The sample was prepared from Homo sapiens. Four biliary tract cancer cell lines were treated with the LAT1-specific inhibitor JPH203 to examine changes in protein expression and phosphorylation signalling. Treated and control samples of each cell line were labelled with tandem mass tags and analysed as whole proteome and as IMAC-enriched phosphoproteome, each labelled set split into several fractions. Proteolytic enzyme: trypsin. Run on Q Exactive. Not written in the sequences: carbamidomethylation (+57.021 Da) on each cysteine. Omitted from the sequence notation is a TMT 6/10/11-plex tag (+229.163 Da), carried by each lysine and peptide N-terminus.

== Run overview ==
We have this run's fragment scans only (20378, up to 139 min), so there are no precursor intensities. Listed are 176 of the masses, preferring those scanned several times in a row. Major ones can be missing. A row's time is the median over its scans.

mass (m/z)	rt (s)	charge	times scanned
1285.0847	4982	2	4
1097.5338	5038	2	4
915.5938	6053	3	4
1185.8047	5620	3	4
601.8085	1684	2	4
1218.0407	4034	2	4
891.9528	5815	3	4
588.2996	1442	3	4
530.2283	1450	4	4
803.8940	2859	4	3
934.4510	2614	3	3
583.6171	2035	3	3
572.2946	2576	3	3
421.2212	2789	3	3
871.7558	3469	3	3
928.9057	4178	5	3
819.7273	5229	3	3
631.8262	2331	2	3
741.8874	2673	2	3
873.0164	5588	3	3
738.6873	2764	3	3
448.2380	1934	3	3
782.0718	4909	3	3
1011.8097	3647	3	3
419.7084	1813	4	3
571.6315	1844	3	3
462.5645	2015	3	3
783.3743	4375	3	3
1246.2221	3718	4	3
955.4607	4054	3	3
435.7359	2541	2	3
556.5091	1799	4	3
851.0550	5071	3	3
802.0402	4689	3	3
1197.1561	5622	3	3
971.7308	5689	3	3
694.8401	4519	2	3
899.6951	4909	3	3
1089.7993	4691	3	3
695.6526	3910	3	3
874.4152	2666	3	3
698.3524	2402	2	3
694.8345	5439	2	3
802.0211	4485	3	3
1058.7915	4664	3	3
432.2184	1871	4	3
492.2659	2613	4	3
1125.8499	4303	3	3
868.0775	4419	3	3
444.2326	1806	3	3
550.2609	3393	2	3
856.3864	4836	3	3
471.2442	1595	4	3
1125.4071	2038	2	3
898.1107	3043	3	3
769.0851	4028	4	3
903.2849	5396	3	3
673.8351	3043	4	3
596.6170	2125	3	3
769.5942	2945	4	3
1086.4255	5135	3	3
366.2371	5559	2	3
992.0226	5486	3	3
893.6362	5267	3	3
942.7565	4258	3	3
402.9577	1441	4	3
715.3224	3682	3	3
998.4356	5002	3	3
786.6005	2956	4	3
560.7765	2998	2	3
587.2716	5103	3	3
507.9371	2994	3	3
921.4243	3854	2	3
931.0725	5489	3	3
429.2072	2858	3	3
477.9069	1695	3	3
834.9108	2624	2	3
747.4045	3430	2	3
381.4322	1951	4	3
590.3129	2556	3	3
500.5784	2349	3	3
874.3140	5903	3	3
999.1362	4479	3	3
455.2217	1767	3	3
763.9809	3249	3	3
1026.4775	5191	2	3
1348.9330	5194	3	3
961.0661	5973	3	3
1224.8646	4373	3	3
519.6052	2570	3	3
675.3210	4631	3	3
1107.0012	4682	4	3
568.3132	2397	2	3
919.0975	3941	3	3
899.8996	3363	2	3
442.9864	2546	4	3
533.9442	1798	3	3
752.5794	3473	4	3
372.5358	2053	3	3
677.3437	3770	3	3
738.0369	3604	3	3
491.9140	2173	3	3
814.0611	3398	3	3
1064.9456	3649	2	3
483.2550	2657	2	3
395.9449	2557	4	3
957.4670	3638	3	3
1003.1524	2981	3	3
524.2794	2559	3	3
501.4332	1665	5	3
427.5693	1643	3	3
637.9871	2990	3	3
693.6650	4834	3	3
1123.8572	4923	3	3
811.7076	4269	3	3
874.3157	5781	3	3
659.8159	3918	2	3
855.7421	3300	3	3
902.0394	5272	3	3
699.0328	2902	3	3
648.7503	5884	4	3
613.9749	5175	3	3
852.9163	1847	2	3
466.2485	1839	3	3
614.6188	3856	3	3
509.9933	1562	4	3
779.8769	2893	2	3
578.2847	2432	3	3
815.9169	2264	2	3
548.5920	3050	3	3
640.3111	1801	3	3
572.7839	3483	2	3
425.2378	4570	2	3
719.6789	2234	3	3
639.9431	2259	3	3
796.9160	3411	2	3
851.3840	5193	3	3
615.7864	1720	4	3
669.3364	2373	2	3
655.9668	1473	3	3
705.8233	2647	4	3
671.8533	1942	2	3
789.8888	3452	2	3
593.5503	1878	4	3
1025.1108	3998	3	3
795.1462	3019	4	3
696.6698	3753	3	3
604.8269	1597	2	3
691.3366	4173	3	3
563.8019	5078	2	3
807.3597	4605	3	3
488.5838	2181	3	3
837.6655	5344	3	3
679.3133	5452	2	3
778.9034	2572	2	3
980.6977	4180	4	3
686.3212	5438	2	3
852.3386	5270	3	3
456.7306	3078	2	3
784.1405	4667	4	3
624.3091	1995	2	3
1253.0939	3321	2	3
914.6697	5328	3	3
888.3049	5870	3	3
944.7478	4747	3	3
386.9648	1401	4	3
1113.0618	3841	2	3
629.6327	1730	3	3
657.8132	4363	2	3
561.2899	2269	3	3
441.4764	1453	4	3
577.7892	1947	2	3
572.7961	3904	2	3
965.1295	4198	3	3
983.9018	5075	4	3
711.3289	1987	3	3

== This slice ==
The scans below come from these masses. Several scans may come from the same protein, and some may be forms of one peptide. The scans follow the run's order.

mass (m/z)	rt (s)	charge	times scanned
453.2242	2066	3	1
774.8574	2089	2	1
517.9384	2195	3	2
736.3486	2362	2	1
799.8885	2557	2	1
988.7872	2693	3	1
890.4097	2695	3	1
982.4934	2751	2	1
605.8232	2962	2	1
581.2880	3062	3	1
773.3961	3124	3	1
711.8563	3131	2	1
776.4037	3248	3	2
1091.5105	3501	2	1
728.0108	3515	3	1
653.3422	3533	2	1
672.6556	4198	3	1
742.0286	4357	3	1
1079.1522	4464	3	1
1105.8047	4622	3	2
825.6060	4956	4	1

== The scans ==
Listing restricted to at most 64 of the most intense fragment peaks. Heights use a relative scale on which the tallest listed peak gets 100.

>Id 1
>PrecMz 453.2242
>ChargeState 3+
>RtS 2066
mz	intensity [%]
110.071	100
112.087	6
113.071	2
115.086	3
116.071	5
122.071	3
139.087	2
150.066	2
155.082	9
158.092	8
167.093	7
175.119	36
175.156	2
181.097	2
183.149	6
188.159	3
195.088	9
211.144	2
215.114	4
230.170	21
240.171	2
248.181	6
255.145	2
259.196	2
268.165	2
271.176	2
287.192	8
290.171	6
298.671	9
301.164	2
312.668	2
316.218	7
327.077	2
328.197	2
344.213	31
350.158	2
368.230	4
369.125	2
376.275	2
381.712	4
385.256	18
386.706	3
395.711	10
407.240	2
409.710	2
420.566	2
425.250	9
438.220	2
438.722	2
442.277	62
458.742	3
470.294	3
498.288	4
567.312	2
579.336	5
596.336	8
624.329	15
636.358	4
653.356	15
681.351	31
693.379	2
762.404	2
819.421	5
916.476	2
Best match: GGPGS[Phospho]GGHGPLR
P(correct): 99%
Fragment annotation: {"110.07": "immonium H", "112.09": "immonium R-NH3", "155.08": "GP internal", "158.09": "y1-NH3", "167.09": "GH-CO internal", "175.12": "y1", "183.15": "PL-CO internal", "195.09": "GH internal", "211.14": "PL internal", "230.17": "intact tag", "259.20": "a1", "268.17": "GPL internal", "271.18": "y2-NH3", "287.19": "b1", "290.17": "y5^2+", "316.22": "a2", "344.21": "b2", "368.23": "y3-NH3", "385.26": "y3", "409.71": "b8-H3PO4^2+", "420.57": "p-H3PO4^3+", "425.25": "y4-NH3", "438.22": "b9-H3PO4^2+", "442.28": "y4", "458.74": "y10-H3PO4^2+", "470.29": "a4", "498.29": "b4", "567.31": "b5-H3PO4", "579.34": "y5", "624.33": "b6-H3PO4", "636.36": "y6", "681.35": "b7-H3PO4", "693.38": "y7", "762.40": "y8-H3PO4", "819.42": "y9-H3PO4", "916.48": "y10-H3PO4"}

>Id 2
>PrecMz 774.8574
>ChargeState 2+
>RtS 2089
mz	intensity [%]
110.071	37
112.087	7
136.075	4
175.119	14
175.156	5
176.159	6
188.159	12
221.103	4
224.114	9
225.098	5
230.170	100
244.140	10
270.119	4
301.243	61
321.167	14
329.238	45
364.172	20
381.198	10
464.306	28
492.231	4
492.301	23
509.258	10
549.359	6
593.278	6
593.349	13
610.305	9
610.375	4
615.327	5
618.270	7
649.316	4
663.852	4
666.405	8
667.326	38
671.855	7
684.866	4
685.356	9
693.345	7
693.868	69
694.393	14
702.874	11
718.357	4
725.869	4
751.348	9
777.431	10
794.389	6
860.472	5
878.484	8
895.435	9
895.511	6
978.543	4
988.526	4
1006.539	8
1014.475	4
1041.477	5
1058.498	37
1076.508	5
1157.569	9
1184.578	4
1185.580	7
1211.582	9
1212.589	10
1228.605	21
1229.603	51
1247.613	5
Best match: VYTTM[Oxidation]TQHS[Phospho]R
P(correct): 99%
Fragment annotation: {"110.07": "immonium H", "112.09": "immonium R-NH3", "136.08": "immonium Y", "175.12": "y1", "230.17": "intact tag", "244.14": "y2-H3PO4", "301.24": "a1", "329.24": "b1", "381.20": "y3-H3PO4", "464.31": "a2", "492.30": "b2", "509.26": "y4-H3PO4", "593.35": "b3", "610.31": "y5-H3PO4", "666.41": "a4", "694.39": "b4", "725.87": "p-H3PO4^2+", "777.43": "b5-CH4SO", "878.48": "b6-CH4SO", "1006.54": "b7-CH4SO"}

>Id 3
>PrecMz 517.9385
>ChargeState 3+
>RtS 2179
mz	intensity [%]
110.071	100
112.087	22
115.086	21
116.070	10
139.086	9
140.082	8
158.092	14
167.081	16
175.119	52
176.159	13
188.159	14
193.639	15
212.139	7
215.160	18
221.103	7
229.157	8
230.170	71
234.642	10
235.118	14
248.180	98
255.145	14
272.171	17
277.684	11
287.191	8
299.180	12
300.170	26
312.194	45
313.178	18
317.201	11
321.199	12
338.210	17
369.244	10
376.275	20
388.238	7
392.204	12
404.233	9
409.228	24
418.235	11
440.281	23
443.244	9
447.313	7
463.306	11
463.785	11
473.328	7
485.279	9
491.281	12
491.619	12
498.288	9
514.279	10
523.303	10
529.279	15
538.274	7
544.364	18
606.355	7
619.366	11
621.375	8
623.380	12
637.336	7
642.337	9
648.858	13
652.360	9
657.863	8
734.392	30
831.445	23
Best match: RAPS[Phospho]PPVEHPR
P(correct): 99%
Fragment annotation: {"110.07": "immonium H", "112.09": "immonium R-NH3", "158.09": "y1-NH3", "175.12": "y1", "193.64": "b1^2+", "229.16": "b2^2+", "230.17": "intact tag", "255.15": "y2-NH3", "272.17": "y2", "277.68": "b3^2+", "312.19": "b4-H3PO4^2+", "392.20": "y3-NH3", "409.23": "y3", "440.28": "b2-NH3", "485.28": "p-H3PO4^3+", "523.30": "b8-H3PO4^2+", "538.27": "y4", "623.38": "b4-H3PO4", "637.34": "y5", "734.39": "y6", "831.45": "y7"}

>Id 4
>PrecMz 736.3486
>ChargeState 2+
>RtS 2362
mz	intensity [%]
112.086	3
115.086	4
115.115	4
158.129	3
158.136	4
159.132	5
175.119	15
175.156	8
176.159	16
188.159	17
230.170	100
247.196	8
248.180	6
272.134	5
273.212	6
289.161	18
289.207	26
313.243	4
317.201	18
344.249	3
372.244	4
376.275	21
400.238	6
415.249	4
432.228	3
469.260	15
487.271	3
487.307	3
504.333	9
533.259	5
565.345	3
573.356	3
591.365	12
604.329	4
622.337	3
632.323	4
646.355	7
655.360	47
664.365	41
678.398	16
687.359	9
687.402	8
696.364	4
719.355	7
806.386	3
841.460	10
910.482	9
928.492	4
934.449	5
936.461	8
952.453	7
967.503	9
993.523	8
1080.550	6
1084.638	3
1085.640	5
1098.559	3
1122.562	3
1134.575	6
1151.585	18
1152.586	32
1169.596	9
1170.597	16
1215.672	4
Best match: SM[Oxidation]S[Phospho]YSSQK
P(correct): 90%
Runners-up: S[Phospho]M[Oxidation]SYSSQK (prob. 10%)
The doubt is over which residue is modified.
Fragment annotation (first sequence): {"230.17": "intact tag", "289.21": "a1", "317.20": "b1", "376.28": "y1", "400.24": "b2-CH4SO", "487.31": "y2-NH3", "504.33": "y2", "533.26": "b3-H3PO4", "573.36": "y3-H2O", "591.37": "y3", "678.40": "y4", "687.36": "p-H3PO4^2+", "841.46": "y5", "910.48": "y6-H3PO4"}

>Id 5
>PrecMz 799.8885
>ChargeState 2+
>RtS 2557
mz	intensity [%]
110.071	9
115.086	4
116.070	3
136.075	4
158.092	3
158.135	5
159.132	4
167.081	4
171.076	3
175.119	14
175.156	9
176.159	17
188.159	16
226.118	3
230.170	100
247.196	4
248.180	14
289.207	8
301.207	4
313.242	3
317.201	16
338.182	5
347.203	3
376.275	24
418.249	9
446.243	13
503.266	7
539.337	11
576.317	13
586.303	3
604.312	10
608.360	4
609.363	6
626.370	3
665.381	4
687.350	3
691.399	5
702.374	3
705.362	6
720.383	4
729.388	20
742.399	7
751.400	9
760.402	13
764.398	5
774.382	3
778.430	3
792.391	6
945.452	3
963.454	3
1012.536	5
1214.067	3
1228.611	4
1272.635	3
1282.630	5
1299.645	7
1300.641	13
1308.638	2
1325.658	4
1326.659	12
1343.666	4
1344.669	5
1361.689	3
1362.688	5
Best match: SEGTTST[Phospho]SYK
P(correct): 55%
Runners-up: SEGTTSTS[Phospho]YK (prob. 35%); SEGTTS[Phospho]TSYK (prob. 10%)
The doubt is over which residue is modified.
Fragment annotation (first sequence): {"136.08": "immonium Y", "230.17": "intact tag", "289.21": "a1", "317.20": "b1", "376.28": "y1", "418.25": "a2", "446.24": "b2", "503.27": "b3", "539.34": "y2", "576.32": "a4", "586.30": "b4-H2O", "604.31": "b4", "608.36": "y3-H2O", "626.37": "y3", "687.35": "b5-H2O", "705.36": "b5", "764.40": "a6", "774.38": "b6-H2O", "792.39": "b6"}

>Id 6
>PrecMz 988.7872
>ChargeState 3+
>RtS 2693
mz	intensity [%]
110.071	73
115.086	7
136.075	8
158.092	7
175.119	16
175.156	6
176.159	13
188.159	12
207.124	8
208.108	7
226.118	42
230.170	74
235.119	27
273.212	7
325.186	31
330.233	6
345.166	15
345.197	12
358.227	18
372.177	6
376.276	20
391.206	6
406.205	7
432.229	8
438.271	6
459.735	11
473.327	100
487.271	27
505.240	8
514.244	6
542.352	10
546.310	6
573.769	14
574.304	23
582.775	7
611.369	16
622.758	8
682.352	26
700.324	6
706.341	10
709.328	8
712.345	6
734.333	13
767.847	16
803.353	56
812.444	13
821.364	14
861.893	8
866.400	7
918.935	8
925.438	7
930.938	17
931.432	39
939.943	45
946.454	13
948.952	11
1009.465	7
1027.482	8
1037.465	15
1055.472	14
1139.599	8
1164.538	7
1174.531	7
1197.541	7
Best match: QESCSPHHPQVLAQQGS[Phospho]GSS[Phospho]PK
P(correct): 45%
Runners-up: QESCSPHHPQVLAQQGSGS[Phospho]S[Phospho]PK (prob. 40%)
The doubt is over which residue is modified.
Fragment annotation (first sequence): {"110.07": "immonium H", "207.12": "PH-CO internal", "226.12": "PQ internal", "230.17": "intact tag", "235.12": "PH internal", "325.19": "PQV internal", "330.23": "a1", "358.23": "b1", "372.18": "PHH internal", "376.28": "y1", "438.27": "PQVL internal", "473.33": "y2", "487.27": "b2", "542.35": "y3-H3PO4", "546.31": "a3", "574.30": "b3", "700.32": "b10-H2O^2+", "706.34": "a4", "709.33": "b10^2+", "734.33": "b4", "803.35": "b5-H2O", "821.36": "b5", "1027.48": "a7", "1037.47": "b7-H2O", "1055.47": "b7", "1174.53": "b8-H2O"}

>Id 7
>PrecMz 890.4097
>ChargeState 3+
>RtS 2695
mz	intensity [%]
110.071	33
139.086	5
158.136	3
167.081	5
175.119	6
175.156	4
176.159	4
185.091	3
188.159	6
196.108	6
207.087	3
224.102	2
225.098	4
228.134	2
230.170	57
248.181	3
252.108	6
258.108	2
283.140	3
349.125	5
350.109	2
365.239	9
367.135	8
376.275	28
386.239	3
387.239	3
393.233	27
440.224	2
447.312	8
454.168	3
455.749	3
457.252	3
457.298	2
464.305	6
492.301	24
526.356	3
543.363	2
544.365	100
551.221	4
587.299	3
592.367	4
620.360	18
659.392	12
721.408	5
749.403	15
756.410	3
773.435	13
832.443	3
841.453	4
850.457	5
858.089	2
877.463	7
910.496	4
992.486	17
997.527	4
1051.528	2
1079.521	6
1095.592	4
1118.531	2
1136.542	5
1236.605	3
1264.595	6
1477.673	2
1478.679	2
Best match: YVQEQDSGQSGS[Phospho]PSHNDPAK
P(correct): 70%
Runners-up: YVQEQDSGQS[Phospho]GSPSHNDPAK (prob. 25%)
The doubt is over which residue is modified.
Fragment annotation (first sequence): {"110.07": "immonium H", "167.08": "PS-H2O internal", "185.09": "PS internal", "207.09": "SH-H2O internal", "225.10": "SH internal", "228.13": "VQ internal", "230.17": "intact tag", "252.11": "HN internal", "258.11": "QE internal", "365.24": "a1", "367.14": "HND internal", "376.28": "y1", "393.23": "b1", "447.31": "y2", "454.17": "SHND internal", "455.75": "y6^2+", "464.31": "a2", "492.30": "b2", "526.36": "y3-H2O", "544.37": "y3", "551.22": "PSHND internal", "592.37": "a3", "620.36": "b3", "659.39": "y4", "721.41": "a4", "749.40": "b4", "756.41": "y5-NH3", "773.44": "y5", "877.46": "b5", "910.50": "y6", "992.49": "b6", "997.53": "y7", "1051.53": "a7", "1079.52": "b7", "1118.53": "b8-H2O", "1136.54": "b8", "1236.61": "a9", "1264.60": "b9", "1477.67": "b12-H3PO4", "1478.68": "b12-H3PO4 M+1"}

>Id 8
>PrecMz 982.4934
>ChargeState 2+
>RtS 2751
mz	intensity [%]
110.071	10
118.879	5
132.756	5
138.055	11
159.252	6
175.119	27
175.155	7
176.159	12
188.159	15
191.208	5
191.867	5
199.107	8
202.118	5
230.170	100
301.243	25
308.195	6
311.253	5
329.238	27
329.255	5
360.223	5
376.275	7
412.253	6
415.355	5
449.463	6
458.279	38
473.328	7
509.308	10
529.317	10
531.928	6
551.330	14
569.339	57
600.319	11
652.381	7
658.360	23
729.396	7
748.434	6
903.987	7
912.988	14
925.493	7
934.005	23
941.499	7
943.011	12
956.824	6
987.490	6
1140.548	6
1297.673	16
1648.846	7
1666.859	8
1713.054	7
Best match: VEAEAGGSGART[Phospho]PPLSR
P(correct): 95%
Fragment annotation: {"175.12": "y1", "230.17": "intact tag", "301.24": "a1", "308.20": "PPL internal", "329.24": "b1", "458.28": "b2", "529.32": "b3", "551.33": "y5-H2O", "569.34": "y5", "652.38": "y6-H3PO4", "658.36": "b4", "729.40": "b5", "987.49": "b9", "1297.67": "b12-H3PO4"}

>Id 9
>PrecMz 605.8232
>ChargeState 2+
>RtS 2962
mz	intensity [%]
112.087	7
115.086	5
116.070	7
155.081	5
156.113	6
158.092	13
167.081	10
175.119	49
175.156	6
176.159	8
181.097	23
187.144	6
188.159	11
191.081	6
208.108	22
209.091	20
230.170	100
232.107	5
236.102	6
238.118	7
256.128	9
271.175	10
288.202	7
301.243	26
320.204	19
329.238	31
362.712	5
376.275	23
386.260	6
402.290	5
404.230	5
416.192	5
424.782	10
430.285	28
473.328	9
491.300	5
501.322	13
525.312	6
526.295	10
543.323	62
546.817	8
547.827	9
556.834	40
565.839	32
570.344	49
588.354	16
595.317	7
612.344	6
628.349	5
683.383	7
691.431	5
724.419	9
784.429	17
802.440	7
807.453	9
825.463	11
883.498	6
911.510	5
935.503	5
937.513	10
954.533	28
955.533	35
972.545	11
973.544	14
Best match: VTAS[Phospho]PGTLR
P(correct): 99%
Fragment annotation: {"112.09": "immonium R-NH3", "155.08": "PG internal", "158.09": "y1-NH3", "175.12": "y1", "230.17": "intact tag", "238.12": "PGT-H2O internal", "256.13": "PGT internal", "271.18": "y2-NH3", "288.20": "y2", "301.24": "a1", "329.24": "b1", "402.29": "a2", "430.29": "b2", "473.33": "a3", "501.32": "b3", "525.31": "y5-H2O", "526.30": "y5-NH3", "543.32": "y5", "556.83": "p-H3PO4^2+", "570.34": "b4-H3PO4", "612.34": "y6-H3PO4", "683.38": "y7-H3PO4", "724.42": "b6-H3PO4", "784.43": "y8-H3PO4", "825.46": "b7-H3PO4"}

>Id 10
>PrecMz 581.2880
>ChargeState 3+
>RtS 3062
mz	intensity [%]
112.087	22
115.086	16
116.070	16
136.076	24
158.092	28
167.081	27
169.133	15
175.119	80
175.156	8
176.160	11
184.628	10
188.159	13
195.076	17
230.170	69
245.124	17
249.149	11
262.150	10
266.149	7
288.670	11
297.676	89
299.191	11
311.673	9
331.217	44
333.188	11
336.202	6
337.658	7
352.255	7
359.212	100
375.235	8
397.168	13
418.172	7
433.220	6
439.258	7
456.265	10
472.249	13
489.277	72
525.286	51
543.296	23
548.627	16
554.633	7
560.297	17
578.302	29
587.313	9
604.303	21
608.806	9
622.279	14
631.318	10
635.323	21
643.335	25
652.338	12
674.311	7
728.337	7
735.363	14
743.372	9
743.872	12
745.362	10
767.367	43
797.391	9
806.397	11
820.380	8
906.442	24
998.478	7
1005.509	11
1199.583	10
Best match: EPS[Phospho]PVRYDNLSR
P(correct): 99%
Fragment annotation: {"112.09": "immonium R-NH3", "136.08": "immonium Y", "158.09": "y1-NH3", "175.12": "y1", "230.17": "intact tag", "245.12": "y2-NH3", "262.15": "y2", "331.22": "a1", "359.21": "b1", "375.24": "y3", "439.26": "b6-H3PO4^2+", "456.27": "b2", "472.25": "y4-NH3", "489.28": "y4", "525.29": "b3-H3PO4", "548.63": "p-H3PO4^3+", "560.30": "y9^2+", "578.30": "b8-H3PO4^2+", "604.30": "y5", "631.32": "PVRYD internal", "635.32": "b9-H3PO4^2+", "643.34": "y11-H3PO4^2+", "745.36": "PVRYDN internal", "767.37": "y6", "906.44": "y7-NH3", "1005.51": "y8-NH3"}

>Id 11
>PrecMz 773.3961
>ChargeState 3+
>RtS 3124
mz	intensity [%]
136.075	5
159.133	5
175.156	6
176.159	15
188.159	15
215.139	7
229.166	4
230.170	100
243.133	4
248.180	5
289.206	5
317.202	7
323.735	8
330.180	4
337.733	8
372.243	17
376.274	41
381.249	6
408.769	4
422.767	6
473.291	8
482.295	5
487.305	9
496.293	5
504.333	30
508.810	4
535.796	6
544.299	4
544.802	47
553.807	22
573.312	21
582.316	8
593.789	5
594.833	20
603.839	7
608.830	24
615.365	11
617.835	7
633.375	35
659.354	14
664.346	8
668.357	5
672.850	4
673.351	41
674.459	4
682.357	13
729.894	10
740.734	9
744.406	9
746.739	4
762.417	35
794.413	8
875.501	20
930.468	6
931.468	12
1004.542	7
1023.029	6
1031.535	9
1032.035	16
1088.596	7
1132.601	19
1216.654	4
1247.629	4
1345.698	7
Best match: SKS[Phospho]TEDGAELEEQK
P(correct): 70%
Runners-up: SKST[Phospho]EDGAELEEQK (prob. 25%)
The doubt is over which residue is modified.
Fragment annotation (first sequence): {"215.14": "EL-CO internal", "230.17": "intact tag", "243.13": "EL internal", "289.21": "a1", "317.20": "b1", "337.73": "b2^2+", "372.24": "b3-H3PO4^2+", "376.27": "y1", "422.77": "b4-H3PO4^2+", "487.31": "y2-NH3", "504.33": "y2", "544.80": "b6-H3PO4^2+", "573.31": "b7-H3PO4^2+", "593.79": "b6^2+", "608.83": "b8-H3PO4^2+", "615.37": "y3-H2O", "633.38": "y3", "673.35": "b9-H3PO4^2+", "674.46": "b2", "729.89": "b10-H3PO4^2+", "740.73": "p-H3PO4^3+", "744.41": "y4-H2O", "762.42": "y4", "794.41": "b11-H3PO4^2+", "875.50": "y5", "1004.54": "y6", "1088.60": "b6-H3PO4", "1132.60": "y8", "1216.65": "b8-H3PO4", "1247.63": "y9", "1345.70": "b9-H3PO4"}

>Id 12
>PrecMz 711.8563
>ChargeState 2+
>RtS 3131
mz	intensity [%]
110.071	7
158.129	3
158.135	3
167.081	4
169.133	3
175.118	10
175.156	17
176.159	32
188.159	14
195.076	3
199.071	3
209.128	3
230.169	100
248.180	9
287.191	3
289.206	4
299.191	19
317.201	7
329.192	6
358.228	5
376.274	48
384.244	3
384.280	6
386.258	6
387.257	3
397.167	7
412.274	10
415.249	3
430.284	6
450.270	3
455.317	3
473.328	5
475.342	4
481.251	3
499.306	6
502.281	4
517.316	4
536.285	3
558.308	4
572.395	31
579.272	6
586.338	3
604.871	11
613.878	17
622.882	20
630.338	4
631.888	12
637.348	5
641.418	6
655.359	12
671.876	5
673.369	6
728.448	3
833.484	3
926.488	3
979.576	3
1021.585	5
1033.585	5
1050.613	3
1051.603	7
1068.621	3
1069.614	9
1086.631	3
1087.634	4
Best match: S[Phospho]LSSS[Phospho]PVK
P(correct): 40%
Runners-up: SLS[Phospho]SS[Phospho]PVK (prob. 40%); SLSS[Phospho]S[Phospho]PVK (prob. 20%)
The doubt is over which residue is modified.
Fragment annotation (first sequence): {"230.17": "intact tag", "376.27": "y1", "397.17": "b1", "412.27": "b2-H3PO4", "475.34": "y2", "499.31": "b3-H3PO4", "572.40": "y3", "579.27": "b3-H2O", "586.34": "b4-H3PO4", "641.42": "y4-H3PO4", "728.45": "y5-H3PO4"}

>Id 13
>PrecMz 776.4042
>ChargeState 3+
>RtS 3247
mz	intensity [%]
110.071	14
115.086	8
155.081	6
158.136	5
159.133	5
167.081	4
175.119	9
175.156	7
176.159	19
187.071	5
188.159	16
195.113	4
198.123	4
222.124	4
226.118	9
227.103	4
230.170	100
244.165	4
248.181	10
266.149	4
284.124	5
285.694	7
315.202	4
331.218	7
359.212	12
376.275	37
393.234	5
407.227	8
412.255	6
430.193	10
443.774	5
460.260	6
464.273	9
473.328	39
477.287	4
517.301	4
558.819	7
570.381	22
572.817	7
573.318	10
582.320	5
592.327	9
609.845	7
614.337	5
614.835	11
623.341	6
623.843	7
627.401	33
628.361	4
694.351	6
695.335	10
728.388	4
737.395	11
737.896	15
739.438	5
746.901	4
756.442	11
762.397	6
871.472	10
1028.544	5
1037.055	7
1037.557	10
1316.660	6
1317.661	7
Best match: ETKS[Phospho]EETLDEGPPK
P(correct): 90%
Fragment annotation: {"230.17": "intact tag", "284.12": "EGP internal", "285.69": "y3^2+", "331.22": "a1", "359.21": "b1", "376.28": "y1", "443.77": "b4-H3PO4^2+", "460.26": "b2", "473.33": "y2", "570.38": "y3", "572.82": "b6-H3PO4^2+", "623.34": "b7-H3PO4^2+", "623.84": "b7-H3PO4^2+ M+1", "627.40": "y4", "737.40": "b9-H3PO4^2+", "737.90": "b9-H3PO4^2+ M+1", "756.44": "y5", "871.47": "y6"}

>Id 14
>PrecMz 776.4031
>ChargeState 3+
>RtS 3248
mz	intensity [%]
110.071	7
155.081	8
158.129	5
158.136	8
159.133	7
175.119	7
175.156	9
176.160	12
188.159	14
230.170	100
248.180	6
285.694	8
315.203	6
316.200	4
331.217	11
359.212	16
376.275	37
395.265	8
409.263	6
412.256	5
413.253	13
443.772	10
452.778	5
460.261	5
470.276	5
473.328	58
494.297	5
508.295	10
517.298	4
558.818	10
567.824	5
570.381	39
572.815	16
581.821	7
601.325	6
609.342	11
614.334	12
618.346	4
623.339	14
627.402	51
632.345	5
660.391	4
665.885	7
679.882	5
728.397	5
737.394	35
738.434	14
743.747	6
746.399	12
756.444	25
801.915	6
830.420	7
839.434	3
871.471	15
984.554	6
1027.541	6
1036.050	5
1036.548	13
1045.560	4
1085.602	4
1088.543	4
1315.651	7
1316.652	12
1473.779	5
The same precursor as scan 13 and at about the same time. The peaks in common include that scan's b2, y1, y2, y3, y3^2+, y4, y5 and y6.
Best match: ETKS[Phospho]EETLDEGPPK
P(correct): 98%
Fragment annotation: {"155.08": "GP internal", "230.17": "intact tag", "285.69": "y3^2+", "331.22": "a1", "359.21": "b1", "376.28": "y1", "409.26": "b3^2+", "443.77": "b4-H3PO4^2+", "460.26": "b2", "473.33": "y2", "508.30": "b5-H3PO4^2+", "570.38": "y3", "572.82": "b6-H3PO4^2+", "623.34": "b7-H3PO4^2+", "627.40": "y4", "679.88": "b8-H3PO4^2+", "737.39": "b9-H3PO4^2+", "738.43": "y5-H2O", "743.75": "p-H3PO4^3+", "756.44": "y5", "801.92": "b10-H3PO4^2+", "830.42": "b11-H3PO4^2+", "871.47": "y6", "984.55": "y7", "1085.60": "y8", "1473.78": "b9-H3PO4"}

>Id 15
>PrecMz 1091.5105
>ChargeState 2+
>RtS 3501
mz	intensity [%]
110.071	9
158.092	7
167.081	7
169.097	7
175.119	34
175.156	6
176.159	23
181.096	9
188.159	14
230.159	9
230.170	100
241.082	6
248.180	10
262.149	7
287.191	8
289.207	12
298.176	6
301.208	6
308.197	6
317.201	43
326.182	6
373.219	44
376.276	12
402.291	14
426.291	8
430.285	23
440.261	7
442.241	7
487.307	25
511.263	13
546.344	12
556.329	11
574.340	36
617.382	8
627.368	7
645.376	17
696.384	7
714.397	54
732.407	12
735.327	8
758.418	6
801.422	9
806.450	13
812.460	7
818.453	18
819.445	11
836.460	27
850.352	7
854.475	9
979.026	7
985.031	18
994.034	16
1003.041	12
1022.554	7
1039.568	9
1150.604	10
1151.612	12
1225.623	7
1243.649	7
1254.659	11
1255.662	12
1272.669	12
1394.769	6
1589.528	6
Best match: SLGSAS[Phospho]PGPGQPPLSS[Phospho]PTR
P(correct): 98%
Fragment annotation: {"158.09": "y1-NH3", "175.12": "y1", "230.17": "intact tag", "289.21": "a1", "298.18": "PLS internal", "308.20": "PPL internal", "317.20": "b1", "373.22": "y3", "402.29": "a2", "430.29": "b2", "442.24": "y4-H3PO4", "487.31": "b3", "546.34": "a4", "556.33": "b4-H2O", "574.34": "b4", "617.38": "a5", "627.37": "b5-H2O", "645.38": "b5", "714.40": "b6-H3PO4", "836.46": "y8-H3PO4", "1022.55": "b10-H3PO4", "1150.60": "b11-H3PO4", "1151.61": "b11-H3PO4 M+1", "1272.67": "y13-H3PO4"}

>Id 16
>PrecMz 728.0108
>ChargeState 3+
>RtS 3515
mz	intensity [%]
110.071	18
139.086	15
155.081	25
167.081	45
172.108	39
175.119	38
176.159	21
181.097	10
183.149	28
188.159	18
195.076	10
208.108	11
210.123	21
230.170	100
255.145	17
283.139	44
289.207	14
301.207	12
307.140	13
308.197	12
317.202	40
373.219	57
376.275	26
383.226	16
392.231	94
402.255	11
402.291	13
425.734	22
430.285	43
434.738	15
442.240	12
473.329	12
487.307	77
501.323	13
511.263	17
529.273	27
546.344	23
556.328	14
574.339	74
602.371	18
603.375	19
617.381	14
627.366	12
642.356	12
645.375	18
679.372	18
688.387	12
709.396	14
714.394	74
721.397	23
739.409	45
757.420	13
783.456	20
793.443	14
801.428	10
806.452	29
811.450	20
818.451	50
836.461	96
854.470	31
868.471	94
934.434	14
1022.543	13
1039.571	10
Same neutral mass as scan 15, in a different charge state and at about the same time. Recurring here: scan 15's b1, b2, b3, b4, b5, y1 and y3.
Best match: SLGSAS[Phospho]PGPGQPPLSS[Phospho]PTR
P(correct): 95%
Fragment annotation: {"155.08": "PG internal", "175.12": "y1", "230.17": "intact tag", "283.14": "PGQ internal", "289.21": "a1", "308.20": "PPL internal", "317.20": "b1", "373.22": "y3", "402.29": "a2", "430.29": "b2", "442.24": "y4-H3PO4", "487.31": "b3", "529.27": "y5-H3PO4", "546.34": "a4", "556.33": "b4-H2O", "574.34": "b4", "617.38": "a5", "627.37": "b5-H2O", "642.36": "y6-H3PO4", "645.38": "b5", "714.39": "b6-H3PO4", "739.41": "y7-H3PO4", "811.45": "b7-H3PO4", "836.46": "y8-H3PO4", "868.47": "b8-H3PO4", "934.43": "y8", "1022.54": "b10-H3PO4"}

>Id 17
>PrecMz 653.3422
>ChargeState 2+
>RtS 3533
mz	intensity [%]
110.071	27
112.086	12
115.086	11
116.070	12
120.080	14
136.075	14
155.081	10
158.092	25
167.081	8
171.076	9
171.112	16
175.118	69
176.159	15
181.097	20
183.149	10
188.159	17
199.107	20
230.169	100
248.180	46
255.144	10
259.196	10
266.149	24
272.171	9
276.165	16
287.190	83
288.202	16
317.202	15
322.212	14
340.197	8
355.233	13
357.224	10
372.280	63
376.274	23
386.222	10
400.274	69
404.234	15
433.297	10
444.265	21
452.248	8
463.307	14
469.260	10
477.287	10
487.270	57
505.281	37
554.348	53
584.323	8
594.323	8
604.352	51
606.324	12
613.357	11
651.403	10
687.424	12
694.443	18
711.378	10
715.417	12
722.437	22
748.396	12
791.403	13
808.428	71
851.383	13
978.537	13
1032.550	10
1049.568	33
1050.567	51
Best match: GLPGPAES[Phospho]LR
P(correct): 99%
Fragment annotation: {"112.09": "immonium R-NH3", "158.09": "y1-NH3", "175.12": "y1", "230.17": "intact tag", "259.20": "a1", "287.19": "b1", "288.20": "y2", "357.22": "y3-H3PO4", "372.28": "a2", "400.27": "b2", "554.35": "b4", "604.35": "p-H3PO4^2+", "651.40": "b5", "694.44": "a6", "711.38": "y7-H3PO4", "722.44": "b6", "808.43": "y8-H3PO4"}

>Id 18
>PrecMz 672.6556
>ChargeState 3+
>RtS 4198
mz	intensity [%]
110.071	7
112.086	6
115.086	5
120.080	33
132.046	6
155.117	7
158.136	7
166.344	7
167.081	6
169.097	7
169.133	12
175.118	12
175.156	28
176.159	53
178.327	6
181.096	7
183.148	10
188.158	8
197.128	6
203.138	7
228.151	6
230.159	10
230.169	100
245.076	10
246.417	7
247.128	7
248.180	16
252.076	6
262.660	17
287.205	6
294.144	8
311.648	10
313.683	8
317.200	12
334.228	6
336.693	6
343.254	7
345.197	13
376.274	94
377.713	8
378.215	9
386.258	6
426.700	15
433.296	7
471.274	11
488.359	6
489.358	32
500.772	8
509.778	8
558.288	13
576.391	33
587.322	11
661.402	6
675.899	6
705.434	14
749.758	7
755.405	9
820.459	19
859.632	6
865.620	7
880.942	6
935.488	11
Best match: SRS[Phospho]FT[Phospho]LDDESLK
P(correct): 55%
Runners-up: S[Phospho]RSFT[Phospho]LDDESLK (prob. 25%); S[Phospho]RS[Phospho]FTLDDESLK (prob. 20%)
The doubt is over which residue is modified.
Fragment annotation (first sequence): {"112.09": "immonium R-NH3", "120.08": "immonium F", "228.15": "b2-H2O^2+", "230.17": "intact tag", "311.65": "b3-H2O^2+", "317.20": "b1", "345.20": "b4-H3PO4^2+", "376.27": "y1", "489.36": "y2", "576.39": "y3", "705.43": "y4", "820.46": "y5", "935.49": "y6"}

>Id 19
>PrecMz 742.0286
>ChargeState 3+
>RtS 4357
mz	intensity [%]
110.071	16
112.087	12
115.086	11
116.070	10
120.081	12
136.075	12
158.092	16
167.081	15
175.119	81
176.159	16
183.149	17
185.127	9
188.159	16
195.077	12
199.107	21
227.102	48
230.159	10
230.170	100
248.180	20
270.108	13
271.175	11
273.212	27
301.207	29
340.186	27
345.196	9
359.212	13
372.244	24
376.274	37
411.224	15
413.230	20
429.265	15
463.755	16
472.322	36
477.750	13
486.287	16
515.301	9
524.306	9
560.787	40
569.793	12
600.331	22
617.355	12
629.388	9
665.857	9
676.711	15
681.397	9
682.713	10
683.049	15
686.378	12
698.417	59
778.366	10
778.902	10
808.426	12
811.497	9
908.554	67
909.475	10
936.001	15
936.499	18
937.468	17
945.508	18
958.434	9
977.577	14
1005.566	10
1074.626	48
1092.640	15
Best match: AAGGNS[Phospho]REPS[Phospho]PLPELALR
P(correct): 99%
Fragment annotation: {"112.09": "immonium R-NH3", "158.09": "y1-NH3", "175.12": "y1", "230.17": "intact tag", "271.18": "y2-NH3", "273.21": "a1", "301.21": "b1", "340.19": "LPE internal", "372.24": "b2", "411.22": "PELA internal", "413.23": "b7-H3PO4^2+", "429.27": "b3", "472.32": "y4", "477.75": "b8-H3PO4^2+", "486.29": "b4", "524.31": "PELAL internal", "600.33": "b5", "681.40": "y6-NH3", "698.42": "y6", "811.50": "y7", "908.55": "y8", "977.58": "y9-H3PO4", "1074.63": "y10-H3PO4"}

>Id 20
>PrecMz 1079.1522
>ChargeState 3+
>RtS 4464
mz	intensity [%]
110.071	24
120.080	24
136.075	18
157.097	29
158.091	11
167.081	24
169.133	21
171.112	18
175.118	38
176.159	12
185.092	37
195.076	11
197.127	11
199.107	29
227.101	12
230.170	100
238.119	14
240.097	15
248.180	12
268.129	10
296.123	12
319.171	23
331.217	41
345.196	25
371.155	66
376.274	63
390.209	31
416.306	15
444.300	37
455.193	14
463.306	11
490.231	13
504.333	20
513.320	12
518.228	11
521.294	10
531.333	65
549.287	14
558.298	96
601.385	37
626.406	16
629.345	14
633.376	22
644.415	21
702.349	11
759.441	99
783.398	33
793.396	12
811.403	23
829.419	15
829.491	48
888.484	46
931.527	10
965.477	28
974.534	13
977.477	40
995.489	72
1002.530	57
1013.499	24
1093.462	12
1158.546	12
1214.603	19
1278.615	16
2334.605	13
Best match: TISIDENM[Oxidation]EPSPTGDFYPSPSS[Phospho]PAAGSR
P(correct): 60%
Runners-up: TISIDENM[Oxidation]EPSPTGDFYPS[Phospho]PSSPAAGSR (prob. 25%); TISIDENM[Oxidation]EPSPTGDFYPSPS[Phospho]SPAAGSR (prob. 15%)
The doubt is over which residue is modified.
Fragment annotation (first sequence): {"120.08": "immonium F", "136.08": "immonium Y", "157.10": "PS-CO internal", "158.09": "y1-NH3", "167.08": "PS-H2O internal", "171.11": "PT-CO internal", "175.12": "y1", "185.09": "PS internal", "199.11": "PT internal", "227.10": "EP internal", "230.17": "intact tag", "319.17": "y3", "331.22": "b1", "371.16": "PTGD internal", "390.21": "y4", "416.31": "a2", "444.30": "b2", "455.19": "y9^2+", "513.32": "b3-H2O", "531.33": "b3", "558.30": "y6", "626.41": "b4-H2O", "644.42": "b4", "759.44": "b5", "811.40": "y9-H3PO4", "888.48": "b6", "974.53": "a7", "995.49": "y11-H3PO4", "1002.53": "b7", "1093.46": "y11", "1158.55": "y12-H3PO4", "1214.60": "b9-CH4SO", "1278.62": "b9"}

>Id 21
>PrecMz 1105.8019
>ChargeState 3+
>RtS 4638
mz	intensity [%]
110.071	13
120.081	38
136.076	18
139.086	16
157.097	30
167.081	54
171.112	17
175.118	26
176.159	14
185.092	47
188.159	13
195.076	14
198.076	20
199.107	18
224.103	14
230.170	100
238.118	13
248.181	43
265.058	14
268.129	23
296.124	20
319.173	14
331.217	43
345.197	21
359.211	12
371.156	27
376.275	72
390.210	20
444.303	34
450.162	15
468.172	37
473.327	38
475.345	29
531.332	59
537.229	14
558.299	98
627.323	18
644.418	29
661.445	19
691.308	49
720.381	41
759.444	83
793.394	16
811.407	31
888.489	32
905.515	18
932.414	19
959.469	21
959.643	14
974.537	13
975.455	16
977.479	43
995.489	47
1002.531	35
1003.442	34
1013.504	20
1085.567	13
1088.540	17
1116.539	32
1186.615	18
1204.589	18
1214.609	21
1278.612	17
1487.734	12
Best match: TISIDENM[Oxidation]EPS[Phospho]PTGDFYPSPSS[Phospho]PAAGSR
P(correct): 75%
Runners-up: TISIDENM[Oxidation]EPSPT[Phospho]GDFYPSPSS[Phospho]PAAGSR (prob. 10%); TISIDENM[Oxidation]EPSPTGDFY[Phospho]PSPSS[Phospho]PAAGSR (prob. 10%)
The doubt is over which residue is modified.
Fragment annotation (first sequence): {"120.08": "immonium F", "136.08": "immonium Y", "175.12": "y1", "230.17": "intact tag", "319.17": "y3", "331.22": "b1", "371.16": "PTGD internal", "390.21": "y4", "444.30": "b2", "531.33": "b3", "558.30": "y6", "627.32": "y7-H3PO4", "644.42": "b4", "759.44": "b5", "811.41": "y9-H3PO4", "888.49": "b6", "974.54": "a7", "995.49": "y11-H3PO4", "1002.53": "b7", "1085.57": "b8-CH4SO", "1214.61": "b9-CH4SO", "1278.61": "b9"}

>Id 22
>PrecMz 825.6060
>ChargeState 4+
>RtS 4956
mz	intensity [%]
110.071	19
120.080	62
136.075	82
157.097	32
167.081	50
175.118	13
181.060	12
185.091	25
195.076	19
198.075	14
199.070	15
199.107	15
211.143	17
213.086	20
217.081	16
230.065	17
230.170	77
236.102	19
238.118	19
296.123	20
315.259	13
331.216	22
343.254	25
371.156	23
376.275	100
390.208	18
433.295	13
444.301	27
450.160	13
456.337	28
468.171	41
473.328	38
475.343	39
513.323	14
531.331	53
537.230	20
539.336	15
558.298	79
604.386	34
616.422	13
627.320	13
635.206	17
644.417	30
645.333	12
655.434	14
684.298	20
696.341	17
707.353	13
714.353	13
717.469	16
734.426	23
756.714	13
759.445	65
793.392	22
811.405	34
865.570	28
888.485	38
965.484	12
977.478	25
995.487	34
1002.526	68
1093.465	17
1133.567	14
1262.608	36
Best match: TISIDENMEPS[Phospho]PTGDFYPSPSS[Phospho]PAAGSR
P(correct): 50%
Runners-up: TISIDENMEPS[Phospho]PTGDFYPSPS[Phospho]SPAAGSR (prob. 15%); TISIDENMEPSPTGDFY[Phospho]PSPSS[Phospho]PAAGSR (prob. 10%); TISIDENMEPSPT[Phospho]GDFYPSPSS[Phospho]PAAGSR (prob. 10%)
The doubt is over which residue is modified.
Fragment annotation (first sequence): {"120.08": "immonium F", "136.08": "immonium Y", "157.10": "PS-CO internal", "167.08": "PS-H2O internal", "175.12": "y1", "185.09": "PS internal", "199.11": "PT internal", "230.17": "intact tag", "331.22": "b1", "371.16": "PTGD internal", "390.21": "y4", "444.30": "b2", "513.32": "b3-H2O", "531.33": "b3", "558.30": "y6", "616.42": "a4", "627.32": "y7-H3PO4", "635.21": "PS[Phospho]PTGD internal", "644.42": "b4", "714.35": "y8-H3PO4", "759.45": "b5", "811.41": "y9-H3PO4", "888.49": "b6", "995.49": "y11-H3PO4", "1002.53": "b7", "1093.47": "y11", "1133.57": "b8", "1262.61": "b9"}

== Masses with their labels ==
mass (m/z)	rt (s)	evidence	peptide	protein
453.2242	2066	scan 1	GGPGS[Phospho]GGHGPLR	ZNF687
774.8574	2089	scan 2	VYTTM[Oxidation]TQHS[Phospho]R	AHNAK2
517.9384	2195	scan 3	RAPS[Phospho]PPVEHPR	PROSER2
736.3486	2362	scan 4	SM[Oxidation]S[Phospho]YSSQK (site uncertain)	ZDHHC5
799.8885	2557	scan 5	SEGTTST[Phospho]SYK (site uncertain)	ZDHHC5
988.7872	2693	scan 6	QESCSPHHPQVLAQQGS[Phospho]GSS[Phospho]PK (site uncertain)	ZNF687
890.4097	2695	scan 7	YVQEQDSGQSGS[Phospho]PSHNDPAK (site uncertain)	NFIB
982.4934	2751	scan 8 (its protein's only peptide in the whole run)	VEAEAGGSGART[Phospho]PPLSR	TSC22D4 (rests on one peptide)
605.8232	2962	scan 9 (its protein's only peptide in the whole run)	VTAS[Phospho]PGTLR	SFSWAP (rests on one peptide)
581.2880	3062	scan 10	EPS[Phospho]PVRYDNLSR	ZDHHC5 (or a close relative)
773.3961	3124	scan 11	SKS[Phospho]TEDGAELEEQK (site uncertain)	AHNAK2
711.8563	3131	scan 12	S[Phospho]LSSS[Phospho]PVK (site uncertain)	CDC42EP4
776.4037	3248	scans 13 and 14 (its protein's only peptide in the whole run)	ETKS[Phospho]EETLDEGPPK	FKBP3 (rests on one peptide)
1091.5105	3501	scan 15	SLGSAS[Phospho]PGPGQPPLSS[Phospho]PTR	ZDHHC5
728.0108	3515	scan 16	SLGSAS[Phospho]PGPGQPPLSS[Phospho]PTR	ZDHHC5
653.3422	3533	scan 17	GLPGPAES[Phospho]LR	PROSER2
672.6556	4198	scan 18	SRS[Phospho]FT[Phospho]LDDESLK (site uncertain)	PROSER2
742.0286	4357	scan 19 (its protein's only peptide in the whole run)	AAGGNS[Phospho]REPS[Phospho]PLPELALR	TBX2 (rests on one peptide)
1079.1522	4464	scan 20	TISIDENM[Oxidation]EPSPTGDFYPSPSS[Phospho]PAAGSR (site uncertain)	NFIB
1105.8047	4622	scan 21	TISIDENM[Oxidation]EPS[Phospho]PTGDFYPSPSS[Phospho]PAAGSR (site uncertain)	NFIB
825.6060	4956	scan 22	TISIDENMEPS[Phospho]PTGDFYPSPSS[Phospho]PAAGSR (site uncertain)	NFIB

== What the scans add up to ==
- Scans 1 and 6: 2 peptides of Zinc finger protein 687 (ZNF687, Q8N1G0). These scans cover residues 223-244 and 1102-1113 of its 1237 residues.
- Scans 2 and 11: 2 peptides of Protein AHNAK2 (AHNAK2, Q8IVF2). These scans cover residues 5534-5543 and 5712-5725 of its 5795 residues.
- Scans 3, 17 and 18: 3 peptides of Proline and serine-rich protein 2 (PROSER2, Q86WR7). These scans cover residues 41-52, 176-186 and 321-330 of its 435 residues.
- Scans 4, 5, 10, 15 and 16: 4 peptides of Palmitoyltransferase ZDHHC5 (ZDHHC5, Q9C0B5). These scans cover residues 448-457, 527-538, 634-641 and 679-697 of its 715 residues. 1 of the peptides could also come from a close relative.
- Scans 7, 20, 21 and 22: 2 peptides of Nuclear factor 1 B-type (NFIB, O00712). These scans cover residues 183-202 and 274-301 of its 420 residues.